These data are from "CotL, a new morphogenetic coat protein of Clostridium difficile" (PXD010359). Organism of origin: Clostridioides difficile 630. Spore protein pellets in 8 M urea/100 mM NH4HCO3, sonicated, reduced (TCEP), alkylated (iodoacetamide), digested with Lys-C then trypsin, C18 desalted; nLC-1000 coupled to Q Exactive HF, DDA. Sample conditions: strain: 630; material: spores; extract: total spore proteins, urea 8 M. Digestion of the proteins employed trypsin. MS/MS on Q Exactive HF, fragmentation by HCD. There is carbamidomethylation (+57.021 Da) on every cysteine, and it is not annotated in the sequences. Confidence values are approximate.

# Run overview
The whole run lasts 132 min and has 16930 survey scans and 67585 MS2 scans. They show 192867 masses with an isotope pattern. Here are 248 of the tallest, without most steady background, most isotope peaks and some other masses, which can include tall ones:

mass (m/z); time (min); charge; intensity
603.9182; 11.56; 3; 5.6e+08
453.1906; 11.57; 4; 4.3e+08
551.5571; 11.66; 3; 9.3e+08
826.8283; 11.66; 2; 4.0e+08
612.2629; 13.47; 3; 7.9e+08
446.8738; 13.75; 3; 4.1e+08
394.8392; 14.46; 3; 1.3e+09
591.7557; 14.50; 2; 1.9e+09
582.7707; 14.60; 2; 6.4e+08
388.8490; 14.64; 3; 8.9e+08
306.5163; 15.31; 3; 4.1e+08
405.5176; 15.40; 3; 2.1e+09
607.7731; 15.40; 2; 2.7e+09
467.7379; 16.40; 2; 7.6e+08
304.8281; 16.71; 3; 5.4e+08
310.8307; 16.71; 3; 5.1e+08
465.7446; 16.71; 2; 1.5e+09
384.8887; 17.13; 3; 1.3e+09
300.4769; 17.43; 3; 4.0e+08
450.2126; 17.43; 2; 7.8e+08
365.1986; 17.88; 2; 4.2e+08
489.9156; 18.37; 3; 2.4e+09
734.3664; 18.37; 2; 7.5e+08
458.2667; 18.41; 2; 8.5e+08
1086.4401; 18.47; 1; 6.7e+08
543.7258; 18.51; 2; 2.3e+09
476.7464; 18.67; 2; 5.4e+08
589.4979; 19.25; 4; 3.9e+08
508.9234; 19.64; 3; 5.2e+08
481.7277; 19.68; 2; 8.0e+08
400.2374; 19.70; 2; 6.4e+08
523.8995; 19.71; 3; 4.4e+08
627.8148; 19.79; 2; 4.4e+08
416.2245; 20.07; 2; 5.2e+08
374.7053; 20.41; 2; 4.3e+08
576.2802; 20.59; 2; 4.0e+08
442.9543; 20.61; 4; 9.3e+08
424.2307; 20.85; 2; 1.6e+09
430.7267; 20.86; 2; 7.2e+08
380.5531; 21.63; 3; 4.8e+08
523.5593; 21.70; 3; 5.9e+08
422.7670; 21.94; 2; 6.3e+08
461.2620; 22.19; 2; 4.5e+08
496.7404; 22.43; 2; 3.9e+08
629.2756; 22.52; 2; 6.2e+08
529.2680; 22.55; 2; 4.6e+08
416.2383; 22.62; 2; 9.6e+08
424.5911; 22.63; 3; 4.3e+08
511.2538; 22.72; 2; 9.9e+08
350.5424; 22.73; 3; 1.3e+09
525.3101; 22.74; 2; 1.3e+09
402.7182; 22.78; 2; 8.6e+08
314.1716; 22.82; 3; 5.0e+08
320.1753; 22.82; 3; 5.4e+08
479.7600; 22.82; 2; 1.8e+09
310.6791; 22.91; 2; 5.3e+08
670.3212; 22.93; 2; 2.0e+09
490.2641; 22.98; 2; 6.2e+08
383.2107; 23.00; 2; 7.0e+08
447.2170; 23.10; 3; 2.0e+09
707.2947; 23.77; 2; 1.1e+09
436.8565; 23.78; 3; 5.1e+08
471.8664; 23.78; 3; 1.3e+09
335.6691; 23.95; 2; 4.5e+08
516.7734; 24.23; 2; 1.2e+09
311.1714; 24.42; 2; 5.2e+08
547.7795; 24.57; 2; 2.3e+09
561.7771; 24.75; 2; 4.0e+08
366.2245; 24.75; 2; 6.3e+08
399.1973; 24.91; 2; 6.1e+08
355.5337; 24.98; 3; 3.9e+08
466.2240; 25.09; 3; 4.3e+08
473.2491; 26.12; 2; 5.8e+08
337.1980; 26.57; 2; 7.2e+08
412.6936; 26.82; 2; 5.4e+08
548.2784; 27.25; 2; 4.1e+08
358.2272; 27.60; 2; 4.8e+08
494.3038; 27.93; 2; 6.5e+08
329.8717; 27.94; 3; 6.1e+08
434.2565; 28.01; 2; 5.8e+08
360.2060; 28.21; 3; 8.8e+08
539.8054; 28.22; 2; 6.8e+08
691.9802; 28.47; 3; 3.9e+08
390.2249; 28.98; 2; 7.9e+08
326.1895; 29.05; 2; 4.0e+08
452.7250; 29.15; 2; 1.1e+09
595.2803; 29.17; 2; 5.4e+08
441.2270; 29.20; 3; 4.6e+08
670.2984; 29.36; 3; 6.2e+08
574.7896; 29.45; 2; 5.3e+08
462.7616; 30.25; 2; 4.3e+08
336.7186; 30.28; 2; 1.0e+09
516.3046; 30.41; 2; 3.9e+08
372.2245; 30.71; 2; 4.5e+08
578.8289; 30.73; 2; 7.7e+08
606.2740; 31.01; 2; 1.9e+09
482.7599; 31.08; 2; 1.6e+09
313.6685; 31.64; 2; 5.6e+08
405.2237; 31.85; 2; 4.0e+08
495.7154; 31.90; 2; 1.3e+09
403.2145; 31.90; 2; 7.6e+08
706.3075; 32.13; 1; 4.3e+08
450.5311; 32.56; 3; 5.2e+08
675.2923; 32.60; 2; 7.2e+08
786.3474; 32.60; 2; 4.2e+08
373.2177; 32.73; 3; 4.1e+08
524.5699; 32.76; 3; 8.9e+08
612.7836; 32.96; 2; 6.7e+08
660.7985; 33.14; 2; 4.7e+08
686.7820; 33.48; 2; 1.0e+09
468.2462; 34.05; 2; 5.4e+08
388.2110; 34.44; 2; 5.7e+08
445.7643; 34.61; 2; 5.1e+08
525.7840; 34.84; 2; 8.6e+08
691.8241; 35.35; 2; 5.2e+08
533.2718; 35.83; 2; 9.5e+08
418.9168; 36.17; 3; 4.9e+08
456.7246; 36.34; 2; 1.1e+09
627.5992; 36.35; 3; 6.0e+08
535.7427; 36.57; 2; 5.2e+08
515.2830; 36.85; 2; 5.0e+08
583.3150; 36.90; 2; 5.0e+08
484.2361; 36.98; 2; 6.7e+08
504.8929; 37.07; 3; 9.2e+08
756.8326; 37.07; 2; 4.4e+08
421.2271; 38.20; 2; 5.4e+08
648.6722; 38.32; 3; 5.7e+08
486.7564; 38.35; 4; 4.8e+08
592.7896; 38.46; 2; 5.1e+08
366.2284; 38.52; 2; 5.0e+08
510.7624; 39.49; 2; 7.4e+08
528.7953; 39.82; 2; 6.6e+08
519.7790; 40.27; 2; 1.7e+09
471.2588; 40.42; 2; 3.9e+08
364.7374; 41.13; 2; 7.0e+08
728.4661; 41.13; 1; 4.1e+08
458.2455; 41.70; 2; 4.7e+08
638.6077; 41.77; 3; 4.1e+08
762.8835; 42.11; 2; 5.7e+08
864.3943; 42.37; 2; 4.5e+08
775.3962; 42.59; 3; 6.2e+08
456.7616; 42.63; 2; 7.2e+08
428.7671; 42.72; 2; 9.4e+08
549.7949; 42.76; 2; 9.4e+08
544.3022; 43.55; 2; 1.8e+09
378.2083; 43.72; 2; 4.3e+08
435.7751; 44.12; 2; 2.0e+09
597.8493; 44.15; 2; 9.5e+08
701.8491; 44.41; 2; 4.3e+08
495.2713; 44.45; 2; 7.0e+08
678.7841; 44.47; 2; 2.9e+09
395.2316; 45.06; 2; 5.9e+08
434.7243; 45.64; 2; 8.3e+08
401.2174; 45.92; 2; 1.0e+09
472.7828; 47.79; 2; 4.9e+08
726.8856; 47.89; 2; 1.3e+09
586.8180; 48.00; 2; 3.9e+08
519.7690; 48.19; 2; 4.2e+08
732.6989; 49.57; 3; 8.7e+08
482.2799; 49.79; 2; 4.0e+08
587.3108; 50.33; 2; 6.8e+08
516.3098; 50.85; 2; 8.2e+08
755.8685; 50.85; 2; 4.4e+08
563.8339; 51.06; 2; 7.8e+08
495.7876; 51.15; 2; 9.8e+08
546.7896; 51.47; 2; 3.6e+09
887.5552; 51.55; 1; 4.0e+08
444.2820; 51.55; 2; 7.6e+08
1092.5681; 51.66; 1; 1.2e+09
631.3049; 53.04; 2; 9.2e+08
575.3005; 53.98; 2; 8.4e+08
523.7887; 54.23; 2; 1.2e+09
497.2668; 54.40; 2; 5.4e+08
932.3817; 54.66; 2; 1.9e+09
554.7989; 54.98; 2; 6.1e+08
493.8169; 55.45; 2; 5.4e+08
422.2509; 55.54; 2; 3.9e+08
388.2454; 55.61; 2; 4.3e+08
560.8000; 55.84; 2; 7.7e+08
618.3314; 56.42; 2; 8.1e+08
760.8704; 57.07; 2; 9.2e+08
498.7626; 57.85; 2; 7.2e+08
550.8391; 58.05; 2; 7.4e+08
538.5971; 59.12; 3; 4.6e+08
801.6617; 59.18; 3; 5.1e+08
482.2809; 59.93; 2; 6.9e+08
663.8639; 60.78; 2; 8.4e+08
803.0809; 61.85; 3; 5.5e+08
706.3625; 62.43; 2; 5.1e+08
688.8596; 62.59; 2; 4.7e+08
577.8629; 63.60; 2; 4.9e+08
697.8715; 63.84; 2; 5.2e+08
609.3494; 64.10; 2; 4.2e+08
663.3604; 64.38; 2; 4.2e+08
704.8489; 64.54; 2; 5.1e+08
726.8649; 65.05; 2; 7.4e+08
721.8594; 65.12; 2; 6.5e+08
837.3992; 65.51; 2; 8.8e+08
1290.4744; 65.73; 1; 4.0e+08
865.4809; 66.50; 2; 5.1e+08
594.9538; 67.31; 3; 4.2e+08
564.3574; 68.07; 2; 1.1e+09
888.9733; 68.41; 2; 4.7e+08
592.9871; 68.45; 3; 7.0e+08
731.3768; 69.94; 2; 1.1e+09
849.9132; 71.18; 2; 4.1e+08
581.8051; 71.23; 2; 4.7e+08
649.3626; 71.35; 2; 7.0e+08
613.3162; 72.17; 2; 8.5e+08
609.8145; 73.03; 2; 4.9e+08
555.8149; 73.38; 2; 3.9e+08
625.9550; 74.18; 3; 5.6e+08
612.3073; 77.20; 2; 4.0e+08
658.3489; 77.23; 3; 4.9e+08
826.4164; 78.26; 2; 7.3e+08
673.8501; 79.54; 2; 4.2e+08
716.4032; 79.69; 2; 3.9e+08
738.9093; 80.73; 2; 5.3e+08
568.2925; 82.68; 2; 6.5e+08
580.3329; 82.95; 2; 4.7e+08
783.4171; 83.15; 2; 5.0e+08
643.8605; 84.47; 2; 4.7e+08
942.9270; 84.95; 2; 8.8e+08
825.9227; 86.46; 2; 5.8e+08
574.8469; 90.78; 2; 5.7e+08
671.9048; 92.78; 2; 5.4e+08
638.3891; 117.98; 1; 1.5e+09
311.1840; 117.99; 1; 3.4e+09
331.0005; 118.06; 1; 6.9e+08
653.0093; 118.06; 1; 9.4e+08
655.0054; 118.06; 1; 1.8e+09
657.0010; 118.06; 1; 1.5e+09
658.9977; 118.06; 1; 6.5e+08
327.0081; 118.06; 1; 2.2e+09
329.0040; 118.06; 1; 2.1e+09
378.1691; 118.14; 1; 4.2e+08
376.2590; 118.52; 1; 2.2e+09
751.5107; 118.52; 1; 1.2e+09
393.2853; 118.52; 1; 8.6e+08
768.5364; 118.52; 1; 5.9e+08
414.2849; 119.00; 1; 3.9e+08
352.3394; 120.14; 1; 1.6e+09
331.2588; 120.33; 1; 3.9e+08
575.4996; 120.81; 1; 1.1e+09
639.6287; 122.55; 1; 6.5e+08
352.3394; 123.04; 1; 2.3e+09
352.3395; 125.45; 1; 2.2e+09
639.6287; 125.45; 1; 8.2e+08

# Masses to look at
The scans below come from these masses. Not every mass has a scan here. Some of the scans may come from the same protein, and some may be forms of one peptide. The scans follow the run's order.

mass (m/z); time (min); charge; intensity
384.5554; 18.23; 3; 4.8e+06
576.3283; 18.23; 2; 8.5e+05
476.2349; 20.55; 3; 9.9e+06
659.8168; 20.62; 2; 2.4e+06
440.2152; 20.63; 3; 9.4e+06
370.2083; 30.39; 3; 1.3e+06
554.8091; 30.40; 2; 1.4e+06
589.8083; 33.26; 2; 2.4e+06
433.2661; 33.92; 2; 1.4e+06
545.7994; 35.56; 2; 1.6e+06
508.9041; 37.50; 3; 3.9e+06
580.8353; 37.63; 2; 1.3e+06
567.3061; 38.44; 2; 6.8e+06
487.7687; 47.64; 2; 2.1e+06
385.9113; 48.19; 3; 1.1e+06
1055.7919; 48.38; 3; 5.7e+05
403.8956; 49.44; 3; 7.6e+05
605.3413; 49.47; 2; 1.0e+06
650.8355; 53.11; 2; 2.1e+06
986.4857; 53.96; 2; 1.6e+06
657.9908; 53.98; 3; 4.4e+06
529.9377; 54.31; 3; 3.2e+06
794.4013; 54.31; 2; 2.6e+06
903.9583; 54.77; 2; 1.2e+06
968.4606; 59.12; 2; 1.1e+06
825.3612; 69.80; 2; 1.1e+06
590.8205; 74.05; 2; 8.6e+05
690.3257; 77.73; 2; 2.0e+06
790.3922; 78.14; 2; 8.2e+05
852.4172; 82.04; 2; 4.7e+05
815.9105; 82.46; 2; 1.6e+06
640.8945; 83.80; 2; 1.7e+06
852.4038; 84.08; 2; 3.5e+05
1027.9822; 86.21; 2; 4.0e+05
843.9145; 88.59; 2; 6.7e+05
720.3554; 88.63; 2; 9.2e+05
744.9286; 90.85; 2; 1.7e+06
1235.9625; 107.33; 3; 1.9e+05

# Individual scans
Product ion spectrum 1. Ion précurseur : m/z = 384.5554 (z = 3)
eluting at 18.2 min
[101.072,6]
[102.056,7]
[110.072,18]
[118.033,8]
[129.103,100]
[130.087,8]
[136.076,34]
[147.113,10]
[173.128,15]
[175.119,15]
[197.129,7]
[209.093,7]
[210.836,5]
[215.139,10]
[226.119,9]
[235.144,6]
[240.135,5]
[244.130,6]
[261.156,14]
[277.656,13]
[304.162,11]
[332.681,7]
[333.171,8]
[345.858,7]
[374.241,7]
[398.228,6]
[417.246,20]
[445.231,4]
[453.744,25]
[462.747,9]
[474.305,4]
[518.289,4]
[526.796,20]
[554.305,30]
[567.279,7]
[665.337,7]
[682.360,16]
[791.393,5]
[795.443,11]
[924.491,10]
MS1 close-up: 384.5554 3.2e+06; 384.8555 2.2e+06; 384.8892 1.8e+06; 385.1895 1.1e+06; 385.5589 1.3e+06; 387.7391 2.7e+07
Ranked matches: {"VKELQHLER": "99%"}
Identified fragments: 554.305 = y4 | 453.744 = y7-18^2+ | 526.796 = y8^2+ | 417.246 = y3 | 110.072 = imm(H) | 682.360 = y5 | 175.119 = y1 | 277.656 = y4^2+ | 304.162 = y2 | 795.443 = y6 | 924.491 = y7 | 462.747 = y7^2+ | 333.171 = y5-17^2+ | 102.056 = imm(E) | 332.681 = y5-18^2+ | 665.337 = y5-17 | 398.228 = y6^2+ | 101.072 = imm(Q)

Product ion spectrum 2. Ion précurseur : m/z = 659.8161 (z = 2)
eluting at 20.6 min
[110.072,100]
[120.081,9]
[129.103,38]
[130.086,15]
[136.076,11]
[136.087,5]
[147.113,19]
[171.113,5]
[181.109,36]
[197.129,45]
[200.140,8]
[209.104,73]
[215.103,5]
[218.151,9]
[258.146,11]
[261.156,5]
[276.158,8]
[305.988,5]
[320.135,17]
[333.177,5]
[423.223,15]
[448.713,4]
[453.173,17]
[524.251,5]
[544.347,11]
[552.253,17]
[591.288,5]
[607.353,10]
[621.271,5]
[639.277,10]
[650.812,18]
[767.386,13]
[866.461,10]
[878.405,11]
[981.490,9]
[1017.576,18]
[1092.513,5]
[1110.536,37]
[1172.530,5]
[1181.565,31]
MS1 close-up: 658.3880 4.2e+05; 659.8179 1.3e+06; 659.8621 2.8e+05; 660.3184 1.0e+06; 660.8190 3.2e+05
Ranked matches: {"HAEDVSKEFEK": "99%"}
Identified fragments: 110.072 = imm(H) | 209.104 = b2 | 129.103 = y1-18 | 1110.536 = y9 | 181.109 = a2 | 1181.565 = y10 | 147.113 = y1 | 650.812 = prec-18^2+ | 453.173 = b4 | 320.135 = b6^2+ | 423.223 = y3 | 130.086 = y1-17 | 767.386 = y6 | 258.146 = y2-18 | 878.405 = b8-18 | 866.461 = y7 | 639.277 = b6 | 981.490 = y8 | 120.081 = imm(F) | 276.158 = y2 | 621.271 = b6-18 | 591.288 = y10^2+ | 215.103 = internal DV | 1092.513 = y9-18 | 1172.530 = b10 | 448.713 = b8^2+

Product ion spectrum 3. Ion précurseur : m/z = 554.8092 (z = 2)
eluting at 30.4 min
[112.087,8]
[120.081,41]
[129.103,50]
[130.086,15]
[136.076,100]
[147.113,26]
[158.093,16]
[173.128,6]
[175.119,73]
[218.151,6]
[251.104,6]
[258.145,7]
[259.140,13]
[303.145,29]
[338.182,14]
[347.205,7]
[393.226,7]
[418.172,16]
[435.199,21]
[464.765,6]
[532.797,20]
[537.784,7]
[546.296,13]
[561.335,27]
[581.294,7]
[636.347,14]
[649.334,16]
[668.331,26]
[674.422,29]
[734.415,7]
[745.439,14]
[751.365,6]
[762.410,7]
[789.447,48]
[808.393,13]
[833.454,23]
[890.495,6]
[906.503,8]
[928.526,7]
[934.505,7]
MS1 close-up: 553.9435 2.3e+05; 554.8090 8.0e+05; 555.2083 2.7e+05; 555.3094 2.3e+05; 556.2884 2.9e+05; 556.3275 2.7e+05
Ranked matches: {"YRDITIATR": "99%"}
Identified fragments: 136.076 = imm(Y) | 175.119 = y1 | 789.447 = y7 | 674.422 = y6 | 303.145 = b2-17 | 561.335 = y5 | 833.454 = b7 | 435.199 = b3 | 418.172 = b3-17 | 158.093 = y1-17 | 649.334 = b5 | 546.296 = prec-17^2+ | 259.140 = y2-17 | 112.087 = imm(R-17) | 906.503 = a8 | 762.410 = b6 | 347.205 = y3 | 934.505 = b8 | 928.526 = y8-17 | 464.765 = y8-17^2+

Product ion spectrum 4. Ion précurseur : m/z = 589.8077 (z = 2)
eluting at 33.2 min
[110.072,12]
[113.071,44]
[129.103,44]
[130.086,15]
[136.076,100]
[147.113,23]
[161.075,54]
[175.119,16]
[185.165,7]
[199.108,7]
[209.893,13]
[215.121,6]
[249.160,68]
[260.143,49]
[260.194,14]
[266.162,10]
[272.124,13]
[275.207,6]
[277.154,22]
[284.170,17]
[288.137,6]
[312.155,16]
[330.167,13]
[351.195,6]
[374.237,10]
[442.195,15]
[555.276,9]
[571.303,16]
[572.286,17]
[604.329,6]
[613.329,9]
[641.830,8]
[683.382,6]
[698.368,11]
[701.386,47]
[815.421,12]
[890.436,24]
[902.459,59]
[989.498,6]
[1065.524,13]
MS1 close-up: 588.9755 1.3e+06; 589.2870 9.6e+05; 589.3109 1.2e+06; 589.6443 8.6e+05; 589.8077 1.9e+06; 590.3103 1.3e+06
Ranked matches: {"IYSNPTENIK": "99%"}
Identified fragments: 136.076 = imm(Y) | 249.160 = a2 | 902.459 = y8 | 701.386 = y6 | 129.103 = y1-18 | 147.113 = y1 | 277.154 = b2 | 130.086 = y1-17 | 442.195 = internal NPTE | 260.194 = y2 | 1065.524 = y9 | 815.421 = y7 | 374.237 = y3 | 555.276 = internal PTENI | 199.108 = internal PT | 604.329 = y5 | 351.195 = y6^2+ | 683.382 = y6-18

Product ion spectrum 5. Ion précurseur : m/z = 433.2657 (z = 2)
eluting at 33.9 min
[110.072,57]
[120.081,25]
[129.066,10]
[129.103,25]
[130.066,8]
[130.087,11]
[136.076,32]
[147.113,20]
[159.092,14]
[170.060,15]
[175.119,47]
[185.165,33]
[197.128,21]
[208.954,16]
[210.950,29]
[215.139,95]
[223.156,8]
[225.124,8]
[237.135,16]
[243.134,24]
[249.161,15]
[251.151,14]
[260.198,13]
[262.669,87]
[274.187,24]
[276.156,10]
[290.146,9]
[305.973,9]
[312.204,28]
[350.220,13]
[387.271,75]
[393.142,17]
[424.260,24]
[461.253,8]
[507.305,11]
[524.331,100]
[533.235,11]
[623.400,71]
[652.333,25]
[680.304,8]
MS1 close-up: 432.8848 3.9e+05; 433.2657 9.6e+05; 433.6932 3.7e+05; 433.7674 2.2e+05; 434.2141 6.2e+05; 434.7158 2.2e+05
Ranked matches: {"EIVHLVR": "90%"}
Identified fragments: 524.331 = y4 | 215.139 = a2 | 262.669 = y4^2+ | 387.271 = y3 | 623.400 = y5 | 110.072 = imm(H) | 175.119 = y1 | 312.204 = y5^2+ | 424.260 = prec-18^2+ | 243.134 = b2 | 274.187 = y2 | 237.135 = internal VH | 251.151 = internal HL | 350.220 = internal IVH | 507.305 = y4-17 | 223.156 = internal HL-28 | 225.124 = b2-18 | 461.253 = b4-18

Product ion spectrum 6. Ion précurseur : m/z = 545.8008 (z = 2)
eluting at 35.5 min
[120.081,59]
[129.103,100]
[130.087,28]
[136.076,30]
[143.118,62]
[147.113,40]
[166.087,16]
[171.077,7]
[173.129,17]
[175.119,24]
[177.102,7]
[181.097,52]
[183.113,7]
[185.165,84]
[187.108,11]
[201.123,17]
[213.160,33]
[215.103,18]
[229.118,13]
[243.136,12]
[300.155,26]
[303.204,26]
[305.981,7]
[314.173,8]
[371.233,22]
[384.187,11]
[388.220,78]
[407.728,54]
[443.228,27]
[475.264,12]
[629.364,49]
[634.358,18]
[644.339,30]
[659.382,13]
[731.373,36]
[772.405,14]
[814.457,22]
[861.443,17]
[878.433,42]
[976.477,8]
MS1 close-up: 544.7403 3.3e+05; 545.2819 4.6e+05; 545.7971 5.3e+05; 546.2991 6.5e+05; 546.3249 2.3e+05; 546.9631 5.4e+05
Ranked matches: {"VIFSGAQPSGK": "99%"}
Identified fragments: 129.103 = y1-18 | 185.165 = a2 | 388.220 = y4 | 120.081 = imm(F) | 878.433 = y9 | 147.113 = y1 | 731.373 = y8 | 213.160 = b2 | 644.339 = y7 | 130.087 = y1-17 | 187.108 = y2-17 | 384.187 = internal AQPS

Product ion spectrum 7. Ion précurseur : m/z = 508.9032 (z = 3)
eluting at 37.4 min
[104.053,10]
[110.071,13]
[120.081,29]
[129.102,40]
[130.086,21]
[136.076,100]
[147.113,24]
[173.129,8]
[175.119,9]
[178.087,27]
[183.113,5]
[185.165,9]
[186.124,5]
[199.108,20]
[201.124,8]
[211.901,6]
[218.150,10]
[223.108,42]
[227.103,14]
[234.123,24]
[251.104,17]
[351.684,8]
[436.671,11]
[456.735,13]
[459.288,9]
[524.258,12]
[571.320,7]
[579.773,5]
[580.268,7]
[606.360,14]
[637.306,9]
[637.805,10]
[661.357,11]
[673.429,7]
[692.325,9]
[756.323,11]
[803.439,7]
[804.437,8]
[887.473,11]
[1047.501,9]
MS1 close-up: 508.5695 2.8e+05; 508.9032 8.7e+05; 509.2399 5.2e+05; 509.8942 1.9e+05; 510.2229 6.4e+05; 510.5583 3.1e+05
Ranked matches: no confident match

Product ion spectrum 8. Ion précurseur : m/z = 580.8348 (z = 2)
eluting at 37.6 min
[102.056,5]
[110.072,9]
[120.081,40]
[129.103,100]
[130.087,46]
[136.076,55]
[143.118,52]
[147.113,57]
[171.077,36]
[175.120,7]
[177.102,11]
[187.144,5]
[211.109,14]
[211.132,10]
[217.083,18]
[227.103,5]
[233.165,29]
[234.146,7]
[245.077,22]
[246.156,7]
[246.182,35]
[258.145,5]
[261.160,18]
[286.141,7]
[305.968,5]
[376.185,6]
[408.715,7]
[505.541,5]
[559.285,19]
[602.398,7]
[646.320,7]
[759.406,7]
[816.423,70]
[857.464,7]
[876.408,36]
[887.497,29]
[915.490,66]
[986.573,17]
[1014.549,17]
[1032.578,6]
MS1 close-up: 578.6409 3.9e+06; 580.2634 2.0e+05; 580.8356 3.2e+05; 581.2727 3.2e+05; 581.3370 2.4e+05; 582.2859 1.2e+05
Ranked matches: {"RSVTDSLGVVK": "90%"}
Identified fragments: 129.103 = y1-18 | 816.423 = b8 | 915.490 = b9 | 147.113 = y1 | 130.087 = y1-17 | 246.182 = y2 | 887.497 = a9 | 559.285 = b5 | 1014.549 = b10 | 602.398 = y6 | 408.715 = b8^2+ | 646.320 = b6 | 759.406 = b7 | 258.145 = internal SLG

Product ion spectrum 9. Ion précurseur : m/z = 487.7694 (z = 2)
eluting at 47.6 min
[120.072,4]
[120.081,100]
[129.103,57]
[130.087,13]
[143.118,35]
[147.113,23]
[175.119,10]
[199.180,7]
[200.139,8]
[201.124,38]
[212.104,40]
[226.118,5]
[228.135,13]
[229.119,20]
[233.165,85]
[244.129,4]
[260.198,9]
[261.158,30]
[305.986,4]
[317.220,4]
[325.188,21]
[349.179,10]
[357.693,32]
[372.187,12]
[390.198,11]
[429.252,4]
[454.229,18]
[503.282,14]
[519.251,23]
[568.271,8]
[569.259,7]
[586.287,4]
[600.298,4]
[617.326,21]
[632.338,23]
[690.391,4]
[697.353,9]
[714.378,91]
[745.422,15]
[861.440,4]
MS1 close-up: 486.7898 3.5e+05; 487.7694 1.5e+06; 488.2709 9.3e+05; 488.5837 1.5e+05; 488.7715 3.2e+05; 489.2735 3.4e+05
Ranked matches: {"IFPNIENK": "99%"}
Identified fragments: 120.081 = imm(F) | 714.378 = b6 | 233.165 = a2 | 129.103 = y1-18 | 212.104 = internal PN | 357.693 = y6^2+ | 261.158 = b2 | 147.113 = y1 | 617.326 = y5 | 325.188 = internal PNI | 454.229 = internal PNIE | 503.282 = y4 | 130.087 = y1-17 | 228.135 = internal NI | 372.187 = y3-18 | 390.198 = y3 | 349.179 = y6-17^2+ | 697.353 = b6-17 | 200.139 = internal NI-28 | 568.271 = internal PNIEN | 861.440 = y7 | 600.298 = y5-17 | 244.129 = y2-17

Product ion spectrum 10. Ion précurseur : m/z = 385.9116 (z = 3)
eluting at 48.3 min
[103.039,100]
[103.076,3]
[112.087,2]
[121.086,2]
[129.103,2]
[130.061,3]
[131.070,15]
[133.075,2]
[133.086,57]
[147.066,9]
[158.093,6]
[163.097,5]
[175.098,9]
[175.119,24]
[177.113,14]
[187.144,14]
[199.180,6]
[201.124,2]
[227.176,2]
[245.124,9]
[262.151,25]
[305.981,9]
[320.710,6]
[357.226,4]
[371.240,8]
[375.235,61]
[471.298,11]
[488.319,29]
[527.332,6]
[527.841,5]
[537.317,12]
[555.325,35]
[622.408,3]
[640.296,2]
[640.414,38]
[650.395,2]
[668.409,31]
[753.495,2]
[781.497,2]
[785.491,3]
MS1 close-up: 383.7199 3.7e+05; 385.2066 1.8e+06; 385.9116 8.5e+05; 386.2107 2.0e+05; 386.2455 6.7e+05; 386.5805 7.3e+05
Ranked matches: {"TLRPSIIISR": "99%"}
Identified fragments: 375.235 = y3 | 640.414 = a6 | 555.325 = b5 | 668.409 = b6 | 488.319 = y4 | 262.151 = y2 | 175.119 = y1 | 187.144 = a2 | 537.317 = b5-18 | 471.298 = y8^2+ | 245.124 = y2-17 | 371.240 = b3 | 527.332 = a5 | 158.093 = y1-17 | 199.180 = internal II-28 | 527.841 = y9^2+ | 357.226 = y3-18 | 785.491 = y7 | 781.497 = b7 | 112.087 = imm(R-17) | 227.176 = internal II | 753.495 = a7 | 650.395 = b6-18 | 201.124 = internal SI

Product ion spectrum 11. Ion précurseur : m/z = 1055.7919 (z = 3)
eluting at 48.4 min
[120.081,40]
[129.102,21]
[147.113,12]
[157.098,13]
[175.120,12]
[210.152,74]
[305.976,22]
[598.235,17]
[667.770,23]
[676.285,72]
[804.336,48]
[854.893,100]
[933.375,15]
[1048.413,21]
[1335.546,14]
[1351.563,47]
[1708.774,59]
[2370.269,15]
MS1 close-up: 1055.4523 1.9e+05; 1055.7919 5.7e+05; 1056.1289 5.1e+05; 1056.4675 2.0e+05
Ranked matches: unassigned

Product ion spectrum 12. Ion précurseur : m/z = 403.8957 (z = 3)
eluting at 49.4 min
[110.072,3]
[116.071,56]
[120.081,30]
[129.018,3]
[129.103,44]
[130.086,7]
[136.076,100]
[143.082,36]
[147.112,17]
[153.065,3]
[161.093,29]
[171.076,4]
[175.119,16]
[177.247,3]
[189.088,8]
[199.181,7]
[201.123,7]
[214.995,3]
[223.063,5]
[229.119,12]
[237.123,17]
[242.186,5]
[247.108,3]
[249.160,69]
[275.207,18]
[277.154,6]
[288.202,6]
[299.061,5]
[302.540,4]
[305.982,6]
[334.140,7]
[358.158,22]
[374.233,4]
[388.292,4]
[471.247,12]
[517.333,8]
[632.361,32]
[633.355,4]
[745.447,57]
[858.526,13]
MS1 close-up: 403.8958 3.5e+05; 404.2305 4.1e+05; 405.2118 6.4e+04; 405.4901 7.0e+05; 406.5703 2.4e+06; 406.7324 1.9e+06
Ranked matches: {"STYILDEIKK": "99%"}
Identified fragments: 136.076 = imm(Y) | 249.160 = internal YI-28 | 745.447 = y6 | 129.103 = y1-18 | 632.361 = y5 | 161.093 = a2 | 358.158 = internal LDE | 275.207 = y2 | 147.112 = y1 | 858.526 = y7 | 471.247 = internal ILDE | 229.119 = internal LD | 189.088 = b2 | 517.333 = y4 | 130.086 = y1-17 | 201.123 = internal LD-28 | 334.140 = b3-18 | 277.154 = internal YI | 242.186 = internal IK | 388.292 = y3 | 171.076 = b2-18

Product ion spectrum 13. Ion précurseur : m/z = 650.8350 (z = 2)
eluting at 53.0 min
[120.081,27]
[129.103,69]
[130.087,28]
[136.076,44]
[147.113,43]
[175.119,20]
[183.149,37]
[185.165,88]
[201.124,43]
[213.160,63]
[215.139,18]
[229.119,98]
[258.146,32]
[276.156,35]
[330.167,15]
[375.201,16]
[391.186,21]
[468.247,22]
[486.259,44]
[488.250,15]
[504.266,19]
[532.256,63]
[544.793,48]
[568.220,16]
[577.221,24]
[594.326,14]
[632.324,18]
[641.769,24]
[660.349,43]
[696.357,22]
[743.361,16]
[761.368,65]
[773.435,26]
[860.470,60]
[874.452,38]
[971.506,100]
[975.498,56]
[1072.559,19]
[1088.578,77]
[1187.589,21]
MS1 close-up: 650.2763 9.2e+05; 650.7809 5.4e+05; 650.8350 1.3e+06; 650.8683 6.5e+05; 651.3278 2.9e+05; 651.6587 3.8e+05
Ranked matches: {"IDTPIEQIDEK": "99%"}
Identified fragments: 971.506 = y8 | 229.119 = b2 | 129.103 = y1-18 | 761.368 = y6 | 486.259 = y8^2+ | 201.124 = a2 | 147.113 = y1 | 874.452 = y7 | 276.156 = y2 | 258.146 = y2-18 | 130.087 = y1-17 | 696.357 = internal PIEQID | 468.247 = internal PIEQ | 391.186 = y3 | 1187.589 = y10 | 1072.559 = y9 | 504.266 = y4 | 632.324 = y5 | 743.361 = y6-18 | 330.167 = b3

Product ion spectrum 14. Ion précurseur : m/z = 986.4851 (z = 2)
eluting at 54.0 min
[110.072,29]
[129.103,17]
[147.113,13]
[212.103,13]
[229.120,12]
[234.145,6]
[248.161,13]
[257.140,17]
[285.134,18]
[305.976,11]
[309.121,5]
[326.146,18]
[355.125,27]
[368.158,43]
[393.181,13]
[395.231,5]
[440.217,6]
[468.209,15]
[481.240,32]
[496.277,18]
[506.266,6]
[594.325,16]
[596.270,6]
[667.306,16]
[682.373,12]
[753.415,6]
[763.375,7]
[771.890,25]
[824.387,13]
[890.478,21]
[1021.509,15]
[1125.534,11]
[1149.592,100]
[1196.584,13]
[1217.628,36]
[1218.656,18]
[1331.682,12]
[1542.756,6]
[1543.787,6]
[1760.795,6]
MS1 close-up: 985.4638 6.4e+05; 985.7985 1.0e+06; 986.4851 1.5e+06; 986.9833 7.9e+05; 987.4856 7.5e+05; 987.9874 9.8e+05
Ranked matches: {"LDSNPNNPVMHASVTFTK": "99%"}
Identified fragments: 1217.628 = y11 | 110.072 = imm(H) | 771.890 = y14^2+ | 890.478 = y8 | 496.277 = y4 | 326.146 = internal NPN | 129.103 = y1-18 | 1021.509 = y9 | 147.113 = y1 | 248.161 = y2 | 682.373 = y6 | 229.120 = b2 | 1331.682 = y12 | 763.375 = y14-17^2+ | 1542.756 = y14 | 753.415 = y7 | 395.231 = y3

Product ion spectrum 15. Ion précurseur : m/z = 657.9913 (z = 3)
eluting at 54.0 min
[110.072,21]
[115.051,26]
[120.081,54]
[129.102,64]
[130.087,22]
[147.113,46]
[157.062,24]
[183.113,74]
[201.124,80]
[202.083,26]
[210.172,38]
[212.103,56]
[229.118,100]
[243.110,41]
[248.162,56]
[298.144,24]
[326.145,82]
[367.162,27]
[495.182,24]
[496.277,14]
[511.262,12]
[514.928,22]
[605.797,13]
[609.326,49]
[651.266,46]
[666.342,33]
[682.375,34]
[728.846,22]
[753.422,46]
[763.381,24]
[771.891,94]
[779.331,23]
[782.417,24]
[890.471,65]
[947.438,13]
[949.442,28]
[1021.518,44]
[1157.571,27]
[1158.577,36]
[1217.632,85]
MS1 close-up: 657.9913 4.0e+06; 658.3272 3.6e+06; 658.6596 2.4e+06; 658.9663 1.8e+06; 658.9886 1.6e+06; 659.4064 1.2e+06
The same neutral mass as scan 14, in a different charge state and at about the same time. The peaks in common include that scan's y2, y4, y6, y7, y8, y9, y11 and y14^2+.
Ranked matches: {"LDSNPNNPVMHASVTFTK": "99%"}
Identified fragments: 229.118 = b2 | 771.891 = y14^2+ | 1217.632 = y11 | 326.145 = internal NPN | 201.124 = a2 | 890.471 = y8 | 129.102 = y1-18 | 248.162 = y2 | 212.103 = internal NP | 120.081 = imm(F) | 609.326 = y11^2+ | 753.422 = y7 | 147.113 = y1 | 1021.518 = y9 | 682.375 = y6 | 666.342 = y12^2+ | 202.083 = internal SN | 298.144 = b3-18 | 763.381 = y14-17^2+ | 130.087 = y1-17 | 110.072 = imm(H) | 496.277 = y4 | 511.262 = y9^2+
Another precursor seems to contribute: EGFKAQCGFGLQGVCCR (3+, m/z 658.63): 495.182 = y3 | 651.266 = y5 | 779.331 = y6 | 949.442 = y8

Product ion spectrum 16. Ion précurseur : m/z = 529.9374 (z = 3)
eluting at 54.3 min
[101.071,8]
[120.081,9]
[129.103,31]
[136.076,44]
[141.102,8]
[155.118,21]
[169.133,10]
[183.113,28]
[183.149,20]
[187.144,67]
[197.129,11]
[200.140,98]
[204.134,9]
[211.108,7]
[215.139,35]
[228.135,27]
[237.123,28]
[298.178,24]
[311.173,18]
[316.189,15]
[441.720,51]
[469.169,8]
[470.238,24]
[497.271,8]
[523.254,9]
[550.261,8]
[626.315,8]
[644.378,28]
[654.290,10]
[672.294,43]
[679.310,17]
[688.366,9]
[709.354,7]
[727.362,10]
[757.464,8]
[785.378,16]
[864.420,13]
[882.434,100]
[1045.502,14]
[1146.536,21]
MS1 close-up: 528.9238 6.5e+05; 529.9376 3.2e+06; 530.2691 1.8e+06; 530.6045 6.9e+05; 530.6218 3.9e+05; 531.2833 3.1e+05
Ranked matches: {"NLTITYPISDHEGK": "99%"}
Identified fragments: 882.434 = y8 | 200.140 = a2 | 187.144 = internal LT-28 | 441.720 = y8^2+ | 136.076 = imm(Y) | 672.294 = y6 | 215.139 = internal LT | 129.103 = y1-18 | 228.135 = b2 | 298.178 = internal PIS | 470.238 = y4 | 1146.536 = y10 | 311.173 = b3-18 | 679.310 = internal PISDHE | 785.378 = y7 | 316.189 = internal TIT | 1045.502 = y9 | 864.420 = y8-18 | 197.129 = internal LT-18 | 654.290 = y6-18 | 523.254 = y9^2+ | 204.134 = y2 | 688.366 = b6-18 | 469.169 = internal SDHE | 550.261 = internal PISDH | 211.108 = b2-17

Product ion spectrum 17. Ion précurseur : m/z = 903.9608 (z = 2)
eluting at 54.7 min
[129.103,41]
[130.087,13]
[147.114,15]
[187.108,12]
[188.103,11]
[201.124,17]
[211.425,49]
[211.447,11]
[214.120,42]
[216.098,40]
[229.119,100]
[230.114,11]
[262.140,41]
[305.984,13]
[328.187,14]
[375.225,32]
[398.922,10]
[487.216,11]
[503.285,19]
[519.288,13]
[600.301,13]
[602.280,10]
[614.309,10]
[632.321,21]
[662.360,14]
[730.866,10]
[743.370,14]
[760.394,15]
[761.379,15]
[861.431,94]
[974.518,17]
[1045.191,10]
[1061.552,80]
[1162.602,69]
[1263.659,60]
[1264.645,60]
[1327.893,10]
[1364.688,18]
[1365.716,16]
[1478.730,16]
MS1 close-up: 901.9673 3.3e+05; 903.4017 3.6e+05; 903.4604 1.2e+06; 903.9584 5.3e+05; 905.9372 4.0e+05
Ranked matches: {"LDVNTTTSLTQEQIDK isolated at M+1": "99%"}
Identified fragments: 229.119 = b2 | 861.431 = y7 | 1061.552 = y9 | 1162.602 = y10 | 1263.659 = y11 | 214.120 = internal VN | 129.103 = y1-18 | 262.140 = y2 | 216.098 = internal NT | 375.225 = y3 | 632.321 = y5 | 503.285 = y4 | 1364.688 = y12 | 974.518 = y8 | 201.124 = a2 | 1478.730 = y13 | 147.114 = y1 | 760.394 = y6 | 328.187 = b3 | 743.370 = y6-17 | 130.087 = y1-17 | 230.114 = internal TQ | 188.103 = internal NT-28 | 487.216 = internal TQEQ | 730.866 = y13-18^2+ | 614.309 = y5-18

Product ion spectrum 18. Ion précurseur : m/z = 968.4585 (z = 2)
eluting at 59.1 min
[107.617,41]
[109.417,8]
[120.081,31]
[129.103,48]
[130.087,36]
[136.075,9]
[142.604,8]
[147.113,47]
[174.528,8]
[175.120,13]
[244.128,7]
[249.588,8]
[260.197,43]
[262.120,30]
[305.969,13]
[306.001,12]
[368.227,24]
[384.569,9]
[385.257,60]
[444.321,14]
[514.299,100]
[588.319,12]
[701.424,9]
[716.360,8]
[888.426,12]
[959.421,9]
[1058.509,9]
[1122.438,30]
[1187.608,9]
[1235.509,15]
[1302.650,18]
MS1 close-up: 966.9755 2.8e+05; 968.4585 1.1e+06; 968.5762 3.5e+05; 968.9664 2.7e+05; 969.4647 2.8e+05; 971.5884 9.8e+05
Ranked matches: {"FNEDKDDEEIQEAILK": "95%"}
Identified fragments: 129.103 = y1-18 | 147.113 = y1 | 260.197 = y2 | 130.087 = y1-17 | 120.081 = imm(F) | 262.120 = b2 | 1122.438 = b9 | 1302.650 = y11 | 1235.509 = b10 | 444.321 = y4 | 1187.608 = y10 | 701.424 = y6

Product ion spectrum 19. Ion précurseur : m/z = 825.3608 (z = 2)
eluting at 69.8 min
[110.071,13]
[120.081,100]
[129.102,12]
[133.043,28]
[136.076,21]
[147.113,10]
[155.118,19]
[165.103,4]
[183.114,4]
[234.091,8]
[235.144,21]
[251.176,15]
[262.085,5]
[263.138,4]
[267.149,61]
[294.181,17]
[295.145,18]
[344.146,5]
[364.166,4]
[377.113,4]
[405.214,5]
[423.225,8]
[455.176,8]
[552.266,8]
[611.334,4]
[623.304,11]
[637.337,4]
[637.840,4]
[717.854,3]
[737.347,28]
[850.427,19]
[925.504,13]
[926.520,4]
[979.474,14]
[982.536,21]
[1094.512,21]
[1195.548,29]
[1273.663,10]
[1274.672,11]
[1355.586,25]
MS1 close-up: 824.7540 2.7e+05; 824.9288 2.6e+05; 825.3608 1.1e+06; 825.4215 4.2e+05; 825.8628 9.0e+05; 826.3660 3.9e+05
Ranked matches: {"FFCTDEINAEEFK": "99%"}
Identified fragments: 120.081 = imm(F) | 267.149 = a2 | 1195.548 = y10 | 133.043 = imm(C(cam)) | 737.347 = y6 | 1355.586 = y11 | 1094.512 = y9 | 850.427 = y7 | 295.145 = b2 | 294.181 = y2 | 979.474 = y8 | 129.102 = y1-18 | 623.304 = y5 | 147.113 = y1 | 455.176 = b3 | 552.266 = y4 | 423.225 = y3 | 234.091 = internal CT-28 | 405.214 = y3-18 | 262.085 = internal CT | 377.113 = internal CTD

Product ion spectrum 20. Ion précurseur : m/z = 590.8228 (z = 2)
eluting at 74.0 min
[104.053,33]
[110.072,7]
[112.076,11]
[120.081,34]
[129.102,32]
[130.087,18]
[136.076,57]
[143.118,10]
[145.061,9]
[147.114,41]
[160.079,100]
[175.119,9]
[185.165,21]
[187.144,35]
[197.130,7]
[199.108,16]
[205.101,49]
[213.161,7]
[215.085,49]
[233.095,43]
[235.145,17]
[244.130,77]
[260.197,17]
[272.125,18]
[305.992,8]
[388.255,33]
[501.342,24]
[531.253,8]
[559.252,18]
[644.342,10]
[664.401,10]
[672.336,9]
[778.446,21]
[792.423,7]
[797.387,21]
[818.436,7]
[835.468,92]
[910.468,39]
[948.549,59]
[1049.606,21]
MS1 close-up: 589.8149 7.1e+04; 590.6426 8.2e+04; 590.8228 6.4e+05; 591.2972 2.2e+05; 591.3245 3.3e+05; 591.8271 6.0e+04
Ranked matches: {"MTLGNYLGAIK": "99%"}
Identified fragments: 835.468 = y8 | 948.549 = y9 | 136.076 = imm(Y) | 205.101 = a2 | 215.085 = b2-18 | 233.095 = b2 | 147.114 = y1 | 388.255 = y4 | 104.053 = imm(M) | 129.102 = y1-18 | 501.342 = y5 | 1049.606 = y10 | 778.446 = y7 | 130.087 = y1-17 | 260.197 = y2 | 664.401 = y6 | 818.436 = y8-17

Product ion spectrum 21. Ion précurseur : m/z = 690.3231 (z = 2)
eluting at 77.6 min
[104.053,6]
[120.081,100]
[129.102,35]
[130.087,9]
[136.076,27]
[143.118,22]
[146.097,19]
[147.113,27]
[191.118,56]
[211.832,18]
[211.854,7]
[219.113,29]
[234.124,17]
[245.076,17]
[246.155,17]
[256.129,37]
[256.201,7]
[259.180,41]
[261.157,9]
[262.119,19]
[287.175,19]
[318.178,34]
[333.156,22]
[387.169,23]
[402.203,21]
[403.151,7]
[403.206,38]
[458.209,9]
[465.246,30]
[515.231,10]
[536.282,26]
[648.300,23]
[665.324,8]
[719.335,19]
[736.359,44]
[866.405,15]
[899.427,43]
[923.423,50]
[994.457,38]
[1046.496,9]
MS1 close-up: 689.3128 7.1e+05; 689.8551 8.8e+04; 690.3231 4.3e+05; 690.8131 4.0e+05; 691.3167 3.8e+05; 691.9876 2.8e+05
Ranked matches: {"AFNFYAEAFGGGK isolated at M+1": "99%"}
Identified fragments: 120.081 = imm(F) | 191.118 = a2 | 736.359 = y8 | 899.427 = y9 | 129.102 = y1-18 | 318.178 = y4 | 465.246 = y5 | 219.113 = b2 | 136.076 = imm(Y) | 147.113 = y1 | 536.282 = y6 | 648.300 = y7-17 | 333.156 = b3 | 719.335 = y8-17 | 262.119 = internal FN | 234.124 = internal FN-28 | 261.157 = y3 | 1046.496 = y10 | 130.087 = y1-17 | 665.324 = y7

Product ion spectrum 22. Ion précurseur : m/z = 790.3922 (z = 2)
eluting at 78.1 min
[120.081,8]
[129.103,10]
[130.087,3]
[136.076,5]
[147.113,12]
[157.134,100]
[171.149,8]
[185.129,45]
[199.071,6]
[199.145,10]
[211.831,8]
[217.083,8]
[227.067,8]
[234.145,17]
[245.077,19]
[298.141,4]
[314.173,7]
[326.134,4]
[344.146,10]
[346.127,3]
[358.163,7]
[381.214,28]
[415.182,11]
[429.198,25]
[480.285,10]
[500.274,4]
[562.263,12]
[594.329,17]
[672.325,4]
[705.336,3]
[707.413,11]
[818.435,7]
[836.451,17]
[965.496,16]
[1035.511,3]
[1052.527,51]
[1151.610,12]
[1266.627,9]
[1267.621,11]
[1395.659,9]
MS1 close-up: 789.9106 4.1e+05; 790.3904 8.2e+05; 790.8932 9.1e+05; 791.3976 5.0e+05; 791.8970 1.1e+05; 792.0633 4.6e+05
Ranked matches: {"AIEDVSEELNVFSK": "99%"}
Identified fragments: 157.134 = a2 | 1052.527 = y9 | 185.129 = b2 | 381.214 = y3 | 429.198 = b4 | 245.077 = internal ED | 594.329 = y5 | 836.451 = y7 | 234.145 = y2 | 965.496 = y8 | 147.113 = y1 | 1151.610 = y10 | 1267.621 = y11 13C | 707.413 = y6 | 129.103 = y1-18 | 344.146 = internal EDV | 480.285 = y4 | 1395.659 = y12 | 1266.627 = y11 | 217.083 = internal SE | 227.067 = internal ED-18 | 120.081 = imm(F) | 358.163 = internal IED | 818.435 = y7-18 | 314.173 = b3 | 199.071 = internal SE-18 | 326.134 = internal EDV-18 | 346.127 = internal SEE | 130.087 = y1-17 | 1035.511 = y9-17

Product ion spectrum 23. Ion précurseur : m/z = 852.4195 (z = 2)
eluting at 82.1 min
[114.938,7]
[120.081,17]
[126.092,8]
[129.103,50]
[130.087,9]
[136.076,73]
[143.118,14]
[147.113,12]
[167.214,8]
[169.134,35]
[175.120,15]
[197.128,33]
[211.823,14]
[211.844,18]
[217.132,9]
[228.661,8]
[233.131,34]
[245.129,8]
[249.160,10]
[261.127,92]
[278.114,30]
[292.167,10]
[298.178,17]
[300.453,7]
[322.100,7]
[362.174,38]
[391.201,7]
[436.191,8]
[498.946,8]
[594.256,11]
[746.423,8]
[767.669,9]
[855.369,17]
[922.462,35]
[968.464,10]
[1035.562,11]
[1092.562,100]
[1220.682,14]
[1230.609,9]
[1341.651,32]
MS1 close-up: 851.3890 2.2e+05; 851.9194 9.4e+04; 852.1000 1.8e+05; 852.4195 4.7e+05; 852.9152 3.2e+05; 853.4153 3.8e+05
Ranked matches: {"M(+15.99)LTPYLIFNGTCEK isolated at M+1": "90%"}
Identified fragments: 261.127 = b2 | 136.076 = imm(Y) | 129.103 = y1-18 | 362.174 = b3 | 233.131 = a2 | 197.128 = b2-64 | 1341.651 = y11 | 298.178 = b3-64 | 855.369 = y7 | 120.081 = imm(F) | 147.113 = y1 | 594.256 = y5 | 968.464 = y8 | 130.087 = y1-17 | 436.191 = y3

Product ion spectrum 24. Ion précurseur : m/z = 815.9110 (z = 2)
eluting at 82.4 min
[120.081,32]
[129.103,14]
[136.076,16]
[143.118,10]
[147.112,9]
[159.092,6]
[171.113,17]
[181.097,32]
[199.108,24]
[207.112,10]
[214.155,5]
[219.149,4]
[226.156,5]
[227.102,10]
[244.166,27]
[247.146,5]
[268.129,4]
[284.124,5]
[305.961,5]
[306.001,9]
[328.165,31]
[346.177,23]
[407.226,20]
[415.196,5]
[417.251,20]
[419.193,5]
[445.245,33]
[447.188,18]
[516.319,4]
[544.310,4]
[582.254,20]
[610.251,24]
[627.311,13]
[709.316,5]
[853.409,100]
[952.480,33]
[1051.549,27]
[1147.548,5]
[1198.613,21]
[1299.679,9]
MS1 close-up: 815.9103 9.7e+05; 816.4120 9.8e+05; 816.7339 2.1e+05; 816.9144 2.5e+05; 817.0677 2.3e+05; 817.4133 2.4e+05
Ranked matches: {"FSPTFVVPEGYYPK": "99%"}
Identified fragments: 853.409 = y7 | 952.480 = y8 | 445.245 = internal PTFV | 181.097 = internal PT-18 | 120.081 = imm(F) | 328.165 = internal PTF-18 | 244.166 = y2 | 1051.549 = y9 | 199.108 = internal PT | 610.251 = internal PEGYY | 346.177 = internal PTF | 1198.613 = y10 | 407.226 = y3 | 447.188 = internal PEGY | 171.113 = internal PT-28 | 136.076 = imm(Y) | 129.103 = y1-18 | 627.311 = y5 | 227.102 = internal PE | 207.112 = a2 | 1299.679 = y11 | 147.112 = y1 | 284.124 = internal PEG | 247.146 = internal FV | 415.196 = b4-18 | 226.156 = y2-18 | 544.310 = internal PTFVV | 219.149 = internal FV-28

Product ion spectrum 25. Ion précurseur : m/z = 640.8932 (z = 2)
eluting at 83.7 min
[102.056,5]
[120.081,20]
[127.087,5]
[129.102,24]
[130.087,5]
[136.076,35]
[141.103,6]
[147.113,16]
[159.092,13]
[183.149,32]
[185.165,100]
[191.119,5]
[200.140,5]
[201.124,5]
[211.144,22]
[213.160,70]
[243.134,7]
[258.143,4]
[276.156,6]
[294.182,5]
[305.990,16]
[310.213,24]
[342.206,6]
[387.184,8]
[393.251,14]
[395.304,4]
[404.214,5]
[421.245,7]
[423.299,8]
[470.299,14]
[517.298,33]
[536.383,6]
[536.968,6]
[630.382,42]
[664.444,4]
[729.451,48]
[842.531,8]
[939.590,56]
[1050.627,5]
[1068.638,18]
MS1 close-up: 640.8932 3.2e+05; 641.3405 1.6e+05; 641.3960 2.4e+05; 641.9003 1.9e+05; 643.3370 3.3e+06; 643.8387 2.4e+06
Ranked matches: {"VLEPIVILQEK": "99%"}
Identified fragments: 185.165 = a2 | 213.160 = b2 | 939.590 = y8 | 729.451 = y6 | 630.382 = y5 | 517.298 = y4 | 183.149 = internal PI-28 | 129.102 = y1-18 | 310.213 = internal PIV | 211.144 = internal PI | 1068.638 = y9 | 147.113 = y1 | 470.299 = y8^2+ | 842.531 = y7 | 423.299 = internal PIVI | 387.184 = y3-17 | 421.245 = b4-18 | 243.134 = internal LE | 536.383 = internal PIVIL | 276.156 = y2 | 342.206 = b3 | 102.056 = imm(E) | 130.087 = y1-17 | 404.214 = y3 | 1050.627 = y9-18 | 664.444 = internal PIVILQ | 258.143 = y2-18

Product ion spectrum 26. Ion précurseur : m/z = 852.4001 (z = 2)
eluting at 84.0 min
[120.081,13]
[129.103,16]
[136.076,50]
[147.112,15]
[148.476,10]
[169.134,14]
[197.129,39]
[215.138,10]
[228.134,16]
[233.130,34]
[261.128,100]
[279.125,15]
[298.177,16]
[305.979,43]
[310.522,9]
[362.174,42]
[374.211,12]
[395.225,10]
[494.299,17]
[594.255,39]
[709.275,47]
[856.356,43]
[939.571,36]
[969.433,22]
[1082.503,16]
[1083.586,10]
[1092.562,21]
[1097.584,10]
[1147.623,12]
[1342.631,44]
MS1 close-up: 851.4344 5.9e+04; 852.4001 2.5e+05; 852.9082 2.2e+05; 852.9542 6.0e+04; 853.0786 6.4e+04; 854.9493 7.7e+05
Ranked matches: {"M(+15.99)LTPYLIFN(+0.98)GTCEK": "99%"}
Identified fragments: 261.128 = b2 | 136.076 = imm(Y) | 709.275 = y6 | 1342.631 = y11 | 856.356 = y7 | 362.174 = b3 | 197.129 = b2-64 | 594.255 = y5 | 233.130 = a2 | 969.433 = y8 | 1092.562 = b9-18 | 129.103 = y1-18 | 298.177 = b3-64 | 1082.503 = y9 | 147.112 = y1 | 120.081 = imm(F) | 215.138 = internal LT

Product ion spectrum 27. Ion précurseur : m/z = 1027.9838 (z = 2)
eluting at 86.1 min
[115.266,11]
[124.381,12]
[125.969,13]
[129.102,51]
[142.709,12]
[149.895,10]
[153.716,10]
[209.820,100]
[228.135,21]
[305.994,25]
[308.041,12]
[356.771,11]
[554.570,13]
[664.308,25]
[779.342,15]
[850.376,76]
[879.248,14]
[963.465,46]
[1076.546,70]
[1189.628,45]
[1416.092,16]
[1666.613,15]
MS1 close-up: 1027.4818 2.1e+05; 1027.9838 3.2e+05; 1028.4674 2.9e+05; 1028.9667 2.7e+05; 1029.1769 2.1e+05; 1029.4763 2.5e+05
Ranked matches: {"SDSNENAFILLADDSDSIK isolated at M+1": "90%"}
Identified fragments: 850.376 = y8 | 1076.546 = y10 | 129.102 = y1-18 | 963.465 = y9 | 1189.628 = y11 | 664.308 = y6 | 779.342 = y7

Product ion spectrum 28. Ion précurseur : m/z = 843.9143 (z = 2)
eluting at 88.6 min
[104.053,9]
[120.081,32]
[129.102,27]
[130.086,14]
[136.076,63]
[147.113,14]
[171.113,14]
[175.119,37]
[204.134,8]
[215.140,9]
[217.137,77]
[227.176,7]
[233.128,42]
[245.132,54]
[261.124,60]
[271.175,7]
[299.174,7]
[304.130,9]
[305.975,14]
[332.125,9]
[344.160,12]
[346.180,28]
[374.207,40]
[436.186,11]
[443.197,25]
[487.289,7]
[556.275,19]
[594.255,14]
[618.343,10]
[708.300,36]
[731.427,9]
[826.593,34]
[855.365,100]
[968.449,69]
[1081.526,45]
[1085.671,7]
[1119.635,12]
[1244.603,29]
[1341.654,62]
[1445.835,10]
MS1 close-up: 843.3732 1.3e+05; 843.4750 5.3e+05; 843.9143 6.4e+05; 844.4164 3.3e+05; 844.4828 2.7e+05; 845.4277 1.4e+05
Ranked matches: {"MLTPYLIFNGTCEK": "99%"}
Identified fragments: 855.365 = y7 | 217.137 = a2 | 968.449 = y8 | 136.076 = imm(Y) | 1341.654 = y11 | 261.124 = internal PY | 245.132 = b2 | 1081.526 = y9 | 233.128 = internal PY-28 | 374.207 = internal PYL | 708.300 = y6 | 120.081 = imm(F) | 1244.603 = y10 | 346.180 = b3 | 129.102 = y1-18 | 130.086 = y1-17 | 594.255 = y5 | 147.113 = y1 | 436.186 = y3 | 215.140 = internal LT | 104.053 = imm(M) | 487.289 = internal PYLI | 227.176 = internal LI

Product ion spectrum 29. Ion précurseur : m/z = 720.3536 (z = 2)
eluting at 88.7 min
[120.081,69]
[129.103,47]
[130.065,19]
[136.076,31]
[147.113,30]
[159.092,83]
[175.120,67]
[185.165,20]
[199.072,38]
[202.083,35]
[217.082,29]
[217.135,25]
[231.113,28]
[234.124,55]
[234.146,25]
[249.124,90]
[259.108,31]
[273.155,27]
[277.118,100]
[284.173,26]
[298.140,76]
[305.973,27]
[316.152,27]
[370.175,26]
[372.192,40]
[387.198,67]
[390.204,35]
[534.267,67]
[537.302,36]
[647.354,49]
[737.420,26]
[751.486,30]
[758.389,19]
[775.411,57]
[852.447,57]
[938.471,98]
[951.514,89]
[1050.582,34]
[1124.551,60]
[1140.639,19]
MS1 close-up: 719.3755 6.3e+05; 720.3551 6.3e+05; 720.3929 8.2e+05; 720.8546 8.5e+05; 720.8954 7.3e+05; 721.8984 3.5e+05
Ranked matches: {"DTVWYQIFPDR": "99%"}
Identified fragments: 938.471 = y7 | 159.092 = imm(W) | 298.140 = b3-18 | 120.081 = imm(F) | 175.120 = y1 | 534.267 = y4 | 387.198 = y3 | 1124.551 = y8 | 775.411 = y6 | 647.354 = y5 | 199.072 = b2-18 | 136.076 = imm(Y) | 217.082 = b2 | 316.152 = b3 | 370.175 = y3-17 | 758.389 = y6-17
Another precursor seems to contribute: EFLVVDTVGFVSK (2+, m/z 720.39): 147.113 = y1 | 234.146 = y2 | 277.118 = b2 | 390.204 = b3 | 537.302 = y5 | 737.420 = y7 | 852.447 = y8 | 951.514 = y9 | 1050.582 = y10

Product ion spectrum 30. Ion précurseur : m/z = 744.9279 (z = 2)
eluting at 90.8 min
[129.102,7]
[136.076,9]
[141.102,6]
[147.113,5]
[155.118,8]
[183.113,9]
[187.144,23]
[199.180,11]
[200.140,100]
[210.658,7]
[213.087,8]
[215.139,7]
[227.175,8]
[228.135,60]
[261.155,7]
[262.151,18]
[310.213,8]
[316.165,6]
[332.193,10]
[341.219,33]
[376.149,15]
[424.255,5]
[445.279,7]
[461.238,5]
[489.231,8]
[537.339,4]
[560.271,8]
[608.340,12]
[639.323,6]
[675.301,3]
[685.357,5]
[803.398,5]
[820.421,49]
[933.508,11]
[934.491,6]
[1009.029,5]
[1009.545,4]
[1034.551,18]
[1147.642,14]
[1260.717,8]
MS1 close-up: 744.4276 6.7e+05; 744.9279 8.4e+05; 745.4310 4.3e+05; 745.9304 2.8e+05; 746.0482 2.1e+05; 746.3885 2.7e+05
Ranked matches: {"NIILTLPDYLANK isolated at M+1": "99%"}
Identified fragments: 200.140 = a2 | 228.135 = b2 | 820.421 = y7 | 341.219 = b3 | 187.144 = internal LT-28 | 1034.551 = y9 | 376.149 = internal PDY | 1147.642 = y10 | 608.340 = y5 | 199.180 = internal II-28 | 933.508 = y8 | 332.193 = y3 | 136.076 = imm(Y) | 489.231 = internal LPDY | 227.175 = internal II | 560.271 = internal PDYLA | 213.087 = internal PD | 1260.717 = y11 | 129.102 = y1-18 | 445.279 = y4 | 261.155 = y2 | 215.139 = internal LT | 147.113 = y1 | 803.398 = y7-17 | 537.339 = b5-18

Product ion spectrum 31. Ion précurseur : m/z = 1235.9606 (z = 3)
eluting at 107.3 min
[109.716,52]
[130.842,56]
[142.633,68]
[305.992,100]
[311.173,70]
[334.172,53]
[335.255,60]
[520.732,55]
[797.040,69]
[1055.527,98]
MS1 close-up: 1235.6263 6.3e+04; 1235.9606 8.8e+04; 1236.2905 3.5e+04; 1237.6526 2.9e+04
Ranked matches: {"VPNWVKDTVWYQIFPDRFANGDPSINPEGVDK isolated at M+2": "35%", "VPNWVKDTVWYQIFPDRFAN(+0.98)GDPSINPEGVDK isolated at M+1": "15%"}
Identified fragments for the leading candidate: 1055.527 = y10 | 311.173 = b3

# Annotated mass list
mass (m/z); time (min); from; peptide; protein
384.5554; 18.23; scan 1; VKELQHLER; addB
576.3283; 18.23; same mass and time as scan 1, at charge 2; VKELQHLER; addB
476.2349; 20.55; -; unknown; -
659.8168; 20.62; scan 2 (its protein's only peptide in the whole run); HAEDVSKEFEK; Membrane protein (Q185L8) (rests on one peptide)
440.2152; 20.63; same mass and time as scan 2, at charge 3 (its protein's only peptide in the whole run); HAEDVSKEFEK; Membrane protein (Q185L8) (rests on one peptide)
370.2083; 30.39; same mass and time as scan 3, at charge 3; YRDITIATR; addB
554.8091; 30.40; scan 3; YRDITIATR; addB
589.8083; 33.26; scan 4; IYSNPTENIK; addB
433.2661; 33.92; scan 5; EIVHLVR; addB
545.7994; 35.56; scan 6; VIFSGAQPSGK; trpS
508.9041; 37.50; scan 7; unknown; -
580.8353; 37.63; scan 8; RSVTDSLGVVK; trpS
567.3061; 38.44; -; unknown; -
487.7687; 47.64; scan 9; IFPNIENK; addB
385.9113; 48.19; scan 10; TLRPSIIISR; addB
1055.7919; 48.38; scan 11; unknown; -
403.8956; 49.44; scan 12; STYILDEIKK; addB
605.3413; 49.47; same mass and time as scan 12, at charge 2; STYILDEIKK; addB
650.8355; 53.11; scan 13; IDTPIEQIDEK; Cyclomaltodextrinase (Maltogenic alpha-amylase) (Cyclomaltodextrin dextrin-hydrolase (Decyclizing)) (Q185X6)
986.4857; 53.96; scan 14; LDSNPNNPVMHASVTFTK; PhnB-like domain-containing protein (Q181M0)
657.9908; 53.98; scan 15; LDSNPNNPVMHASVTFTK; PhnB-like domain-containing protein (Q181M0)
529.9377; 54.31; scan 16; NLTITYPISDHEGK; addB
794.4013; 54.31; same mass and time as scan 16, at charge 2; NLTITYPISDHEGK; addB
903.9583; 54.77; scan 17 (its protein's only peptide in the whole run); LDVNTTTSLTQEQIDK isolated at M+1; Membrane protein (Q185L8) (rests on one peptide)
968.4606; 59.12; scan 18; FNEDKDDEEIQEAILK; addB
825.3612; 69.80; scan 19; FFCTDEINAEEFK; Cyclomaltodextrinase (Maltogenic alpha-amylase) (Cyclomaltodextrin dextrin-hydrolase (Decyclizing)) (Q185X6)
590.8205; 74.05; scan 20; MTLGNYLGAIK; trpS
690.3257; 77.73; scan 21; AFNFYAEAFGGGK isolated at M+1; PhnB-like domain-containing protein (Q181M0)
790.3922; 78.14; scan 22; AIEDVSEELNVFSK; addB
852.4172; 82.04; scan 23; M(+15.99)LTPYLIFNGTCEK isolated at M+1; PhnB-like domain-containing protein (Q181M0)
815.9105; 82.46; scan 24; FSPTFVVPEGYYPK; trpS
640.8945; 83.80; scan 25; VLEPIVILQEK; addB
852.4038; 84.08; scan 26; M(+15.99)LTPYLIFN(+0.98)GTCEK; PhnB-like domain-containing protein (Q181M0)
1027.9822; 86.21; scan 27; SDSNENAFILLADDSDSIK isolated at M+1; trpS
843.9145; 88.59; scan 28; MLTPYLIFNGTCEK; PhnB-like domain-containing protein (Q181M0)
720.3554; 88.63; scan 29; DTVWYQIFPDR; Cyclomaltodextrinase (Maltogenic alpha-amylase) (Cyclomaltodextrin dextrin-hydrolase (Decyclizing)) (Q185X6)
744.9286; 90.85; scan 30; NIILTLPDYLANK isolated at M+1; Cyclomaltodextrinase (Maltogenic alpha-amylase) (Cyclomaltodextrin dextrin-hydrolase (Decyclizing)) (Q185X6)
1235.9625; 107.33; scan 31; VPNWVKDTVWYQIFPDRFANGDPSINPEGVDK isolated at M+2 (only a guess); Cyclomaltodextrinase (Maltogenic alpha-amylase) (Cyclomaltodextrin dextrin-hydrolase (Decyclizing)) (Q185X6), if the peptide is right

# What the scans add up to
- Scans 1, 3, 4, 5, 9, 10, 12, 16, 18, 22 and 25: 11 peptides of ATP-dependent helicase/deoxyribonuclease subunit B (addB, Q18AP0). These scans cover residues 15-24, 101-114, 285-293, 302-311, 328-334, 340-348, 469-479, 652-675, 679-686 and 1009-1024 of its 1155 residues.
- Scans 2 and 17: 2 peptides of Membrane protein (CD630_23440, Q185L8). These scans cover residues 163-173 and 192-207 of its 452 residues.
- Scans 6, 8, 20, 24 and 27: 5 peptides of Tryptophan--tRNA ligase (trpS, Q182U4). These scans cover residues 6-27, 169-182, 200-218 and 223-233 of its 333 residues.
- Scans 13, 19, 29 and 30: 4 peptides of Cyclomaltodextrinase (Maltogenic alpha-amylase) (Cyclomaltodextrin dextrin-hydrolase (Decyclizing)) (CD630_21900, Q185X6). These scans cover residues 175-185, 319-329, 433-445 and 587-599 of its 627 residues. Scan 31 may belong here too.
- Scans 14, 15, 21, 23, 26 and 28: 3 peptides of PhnB-like domain-containing protein (CD630_36180, Q181M0). These scans cover residues 3-29 and 35-52 of its 127 residues.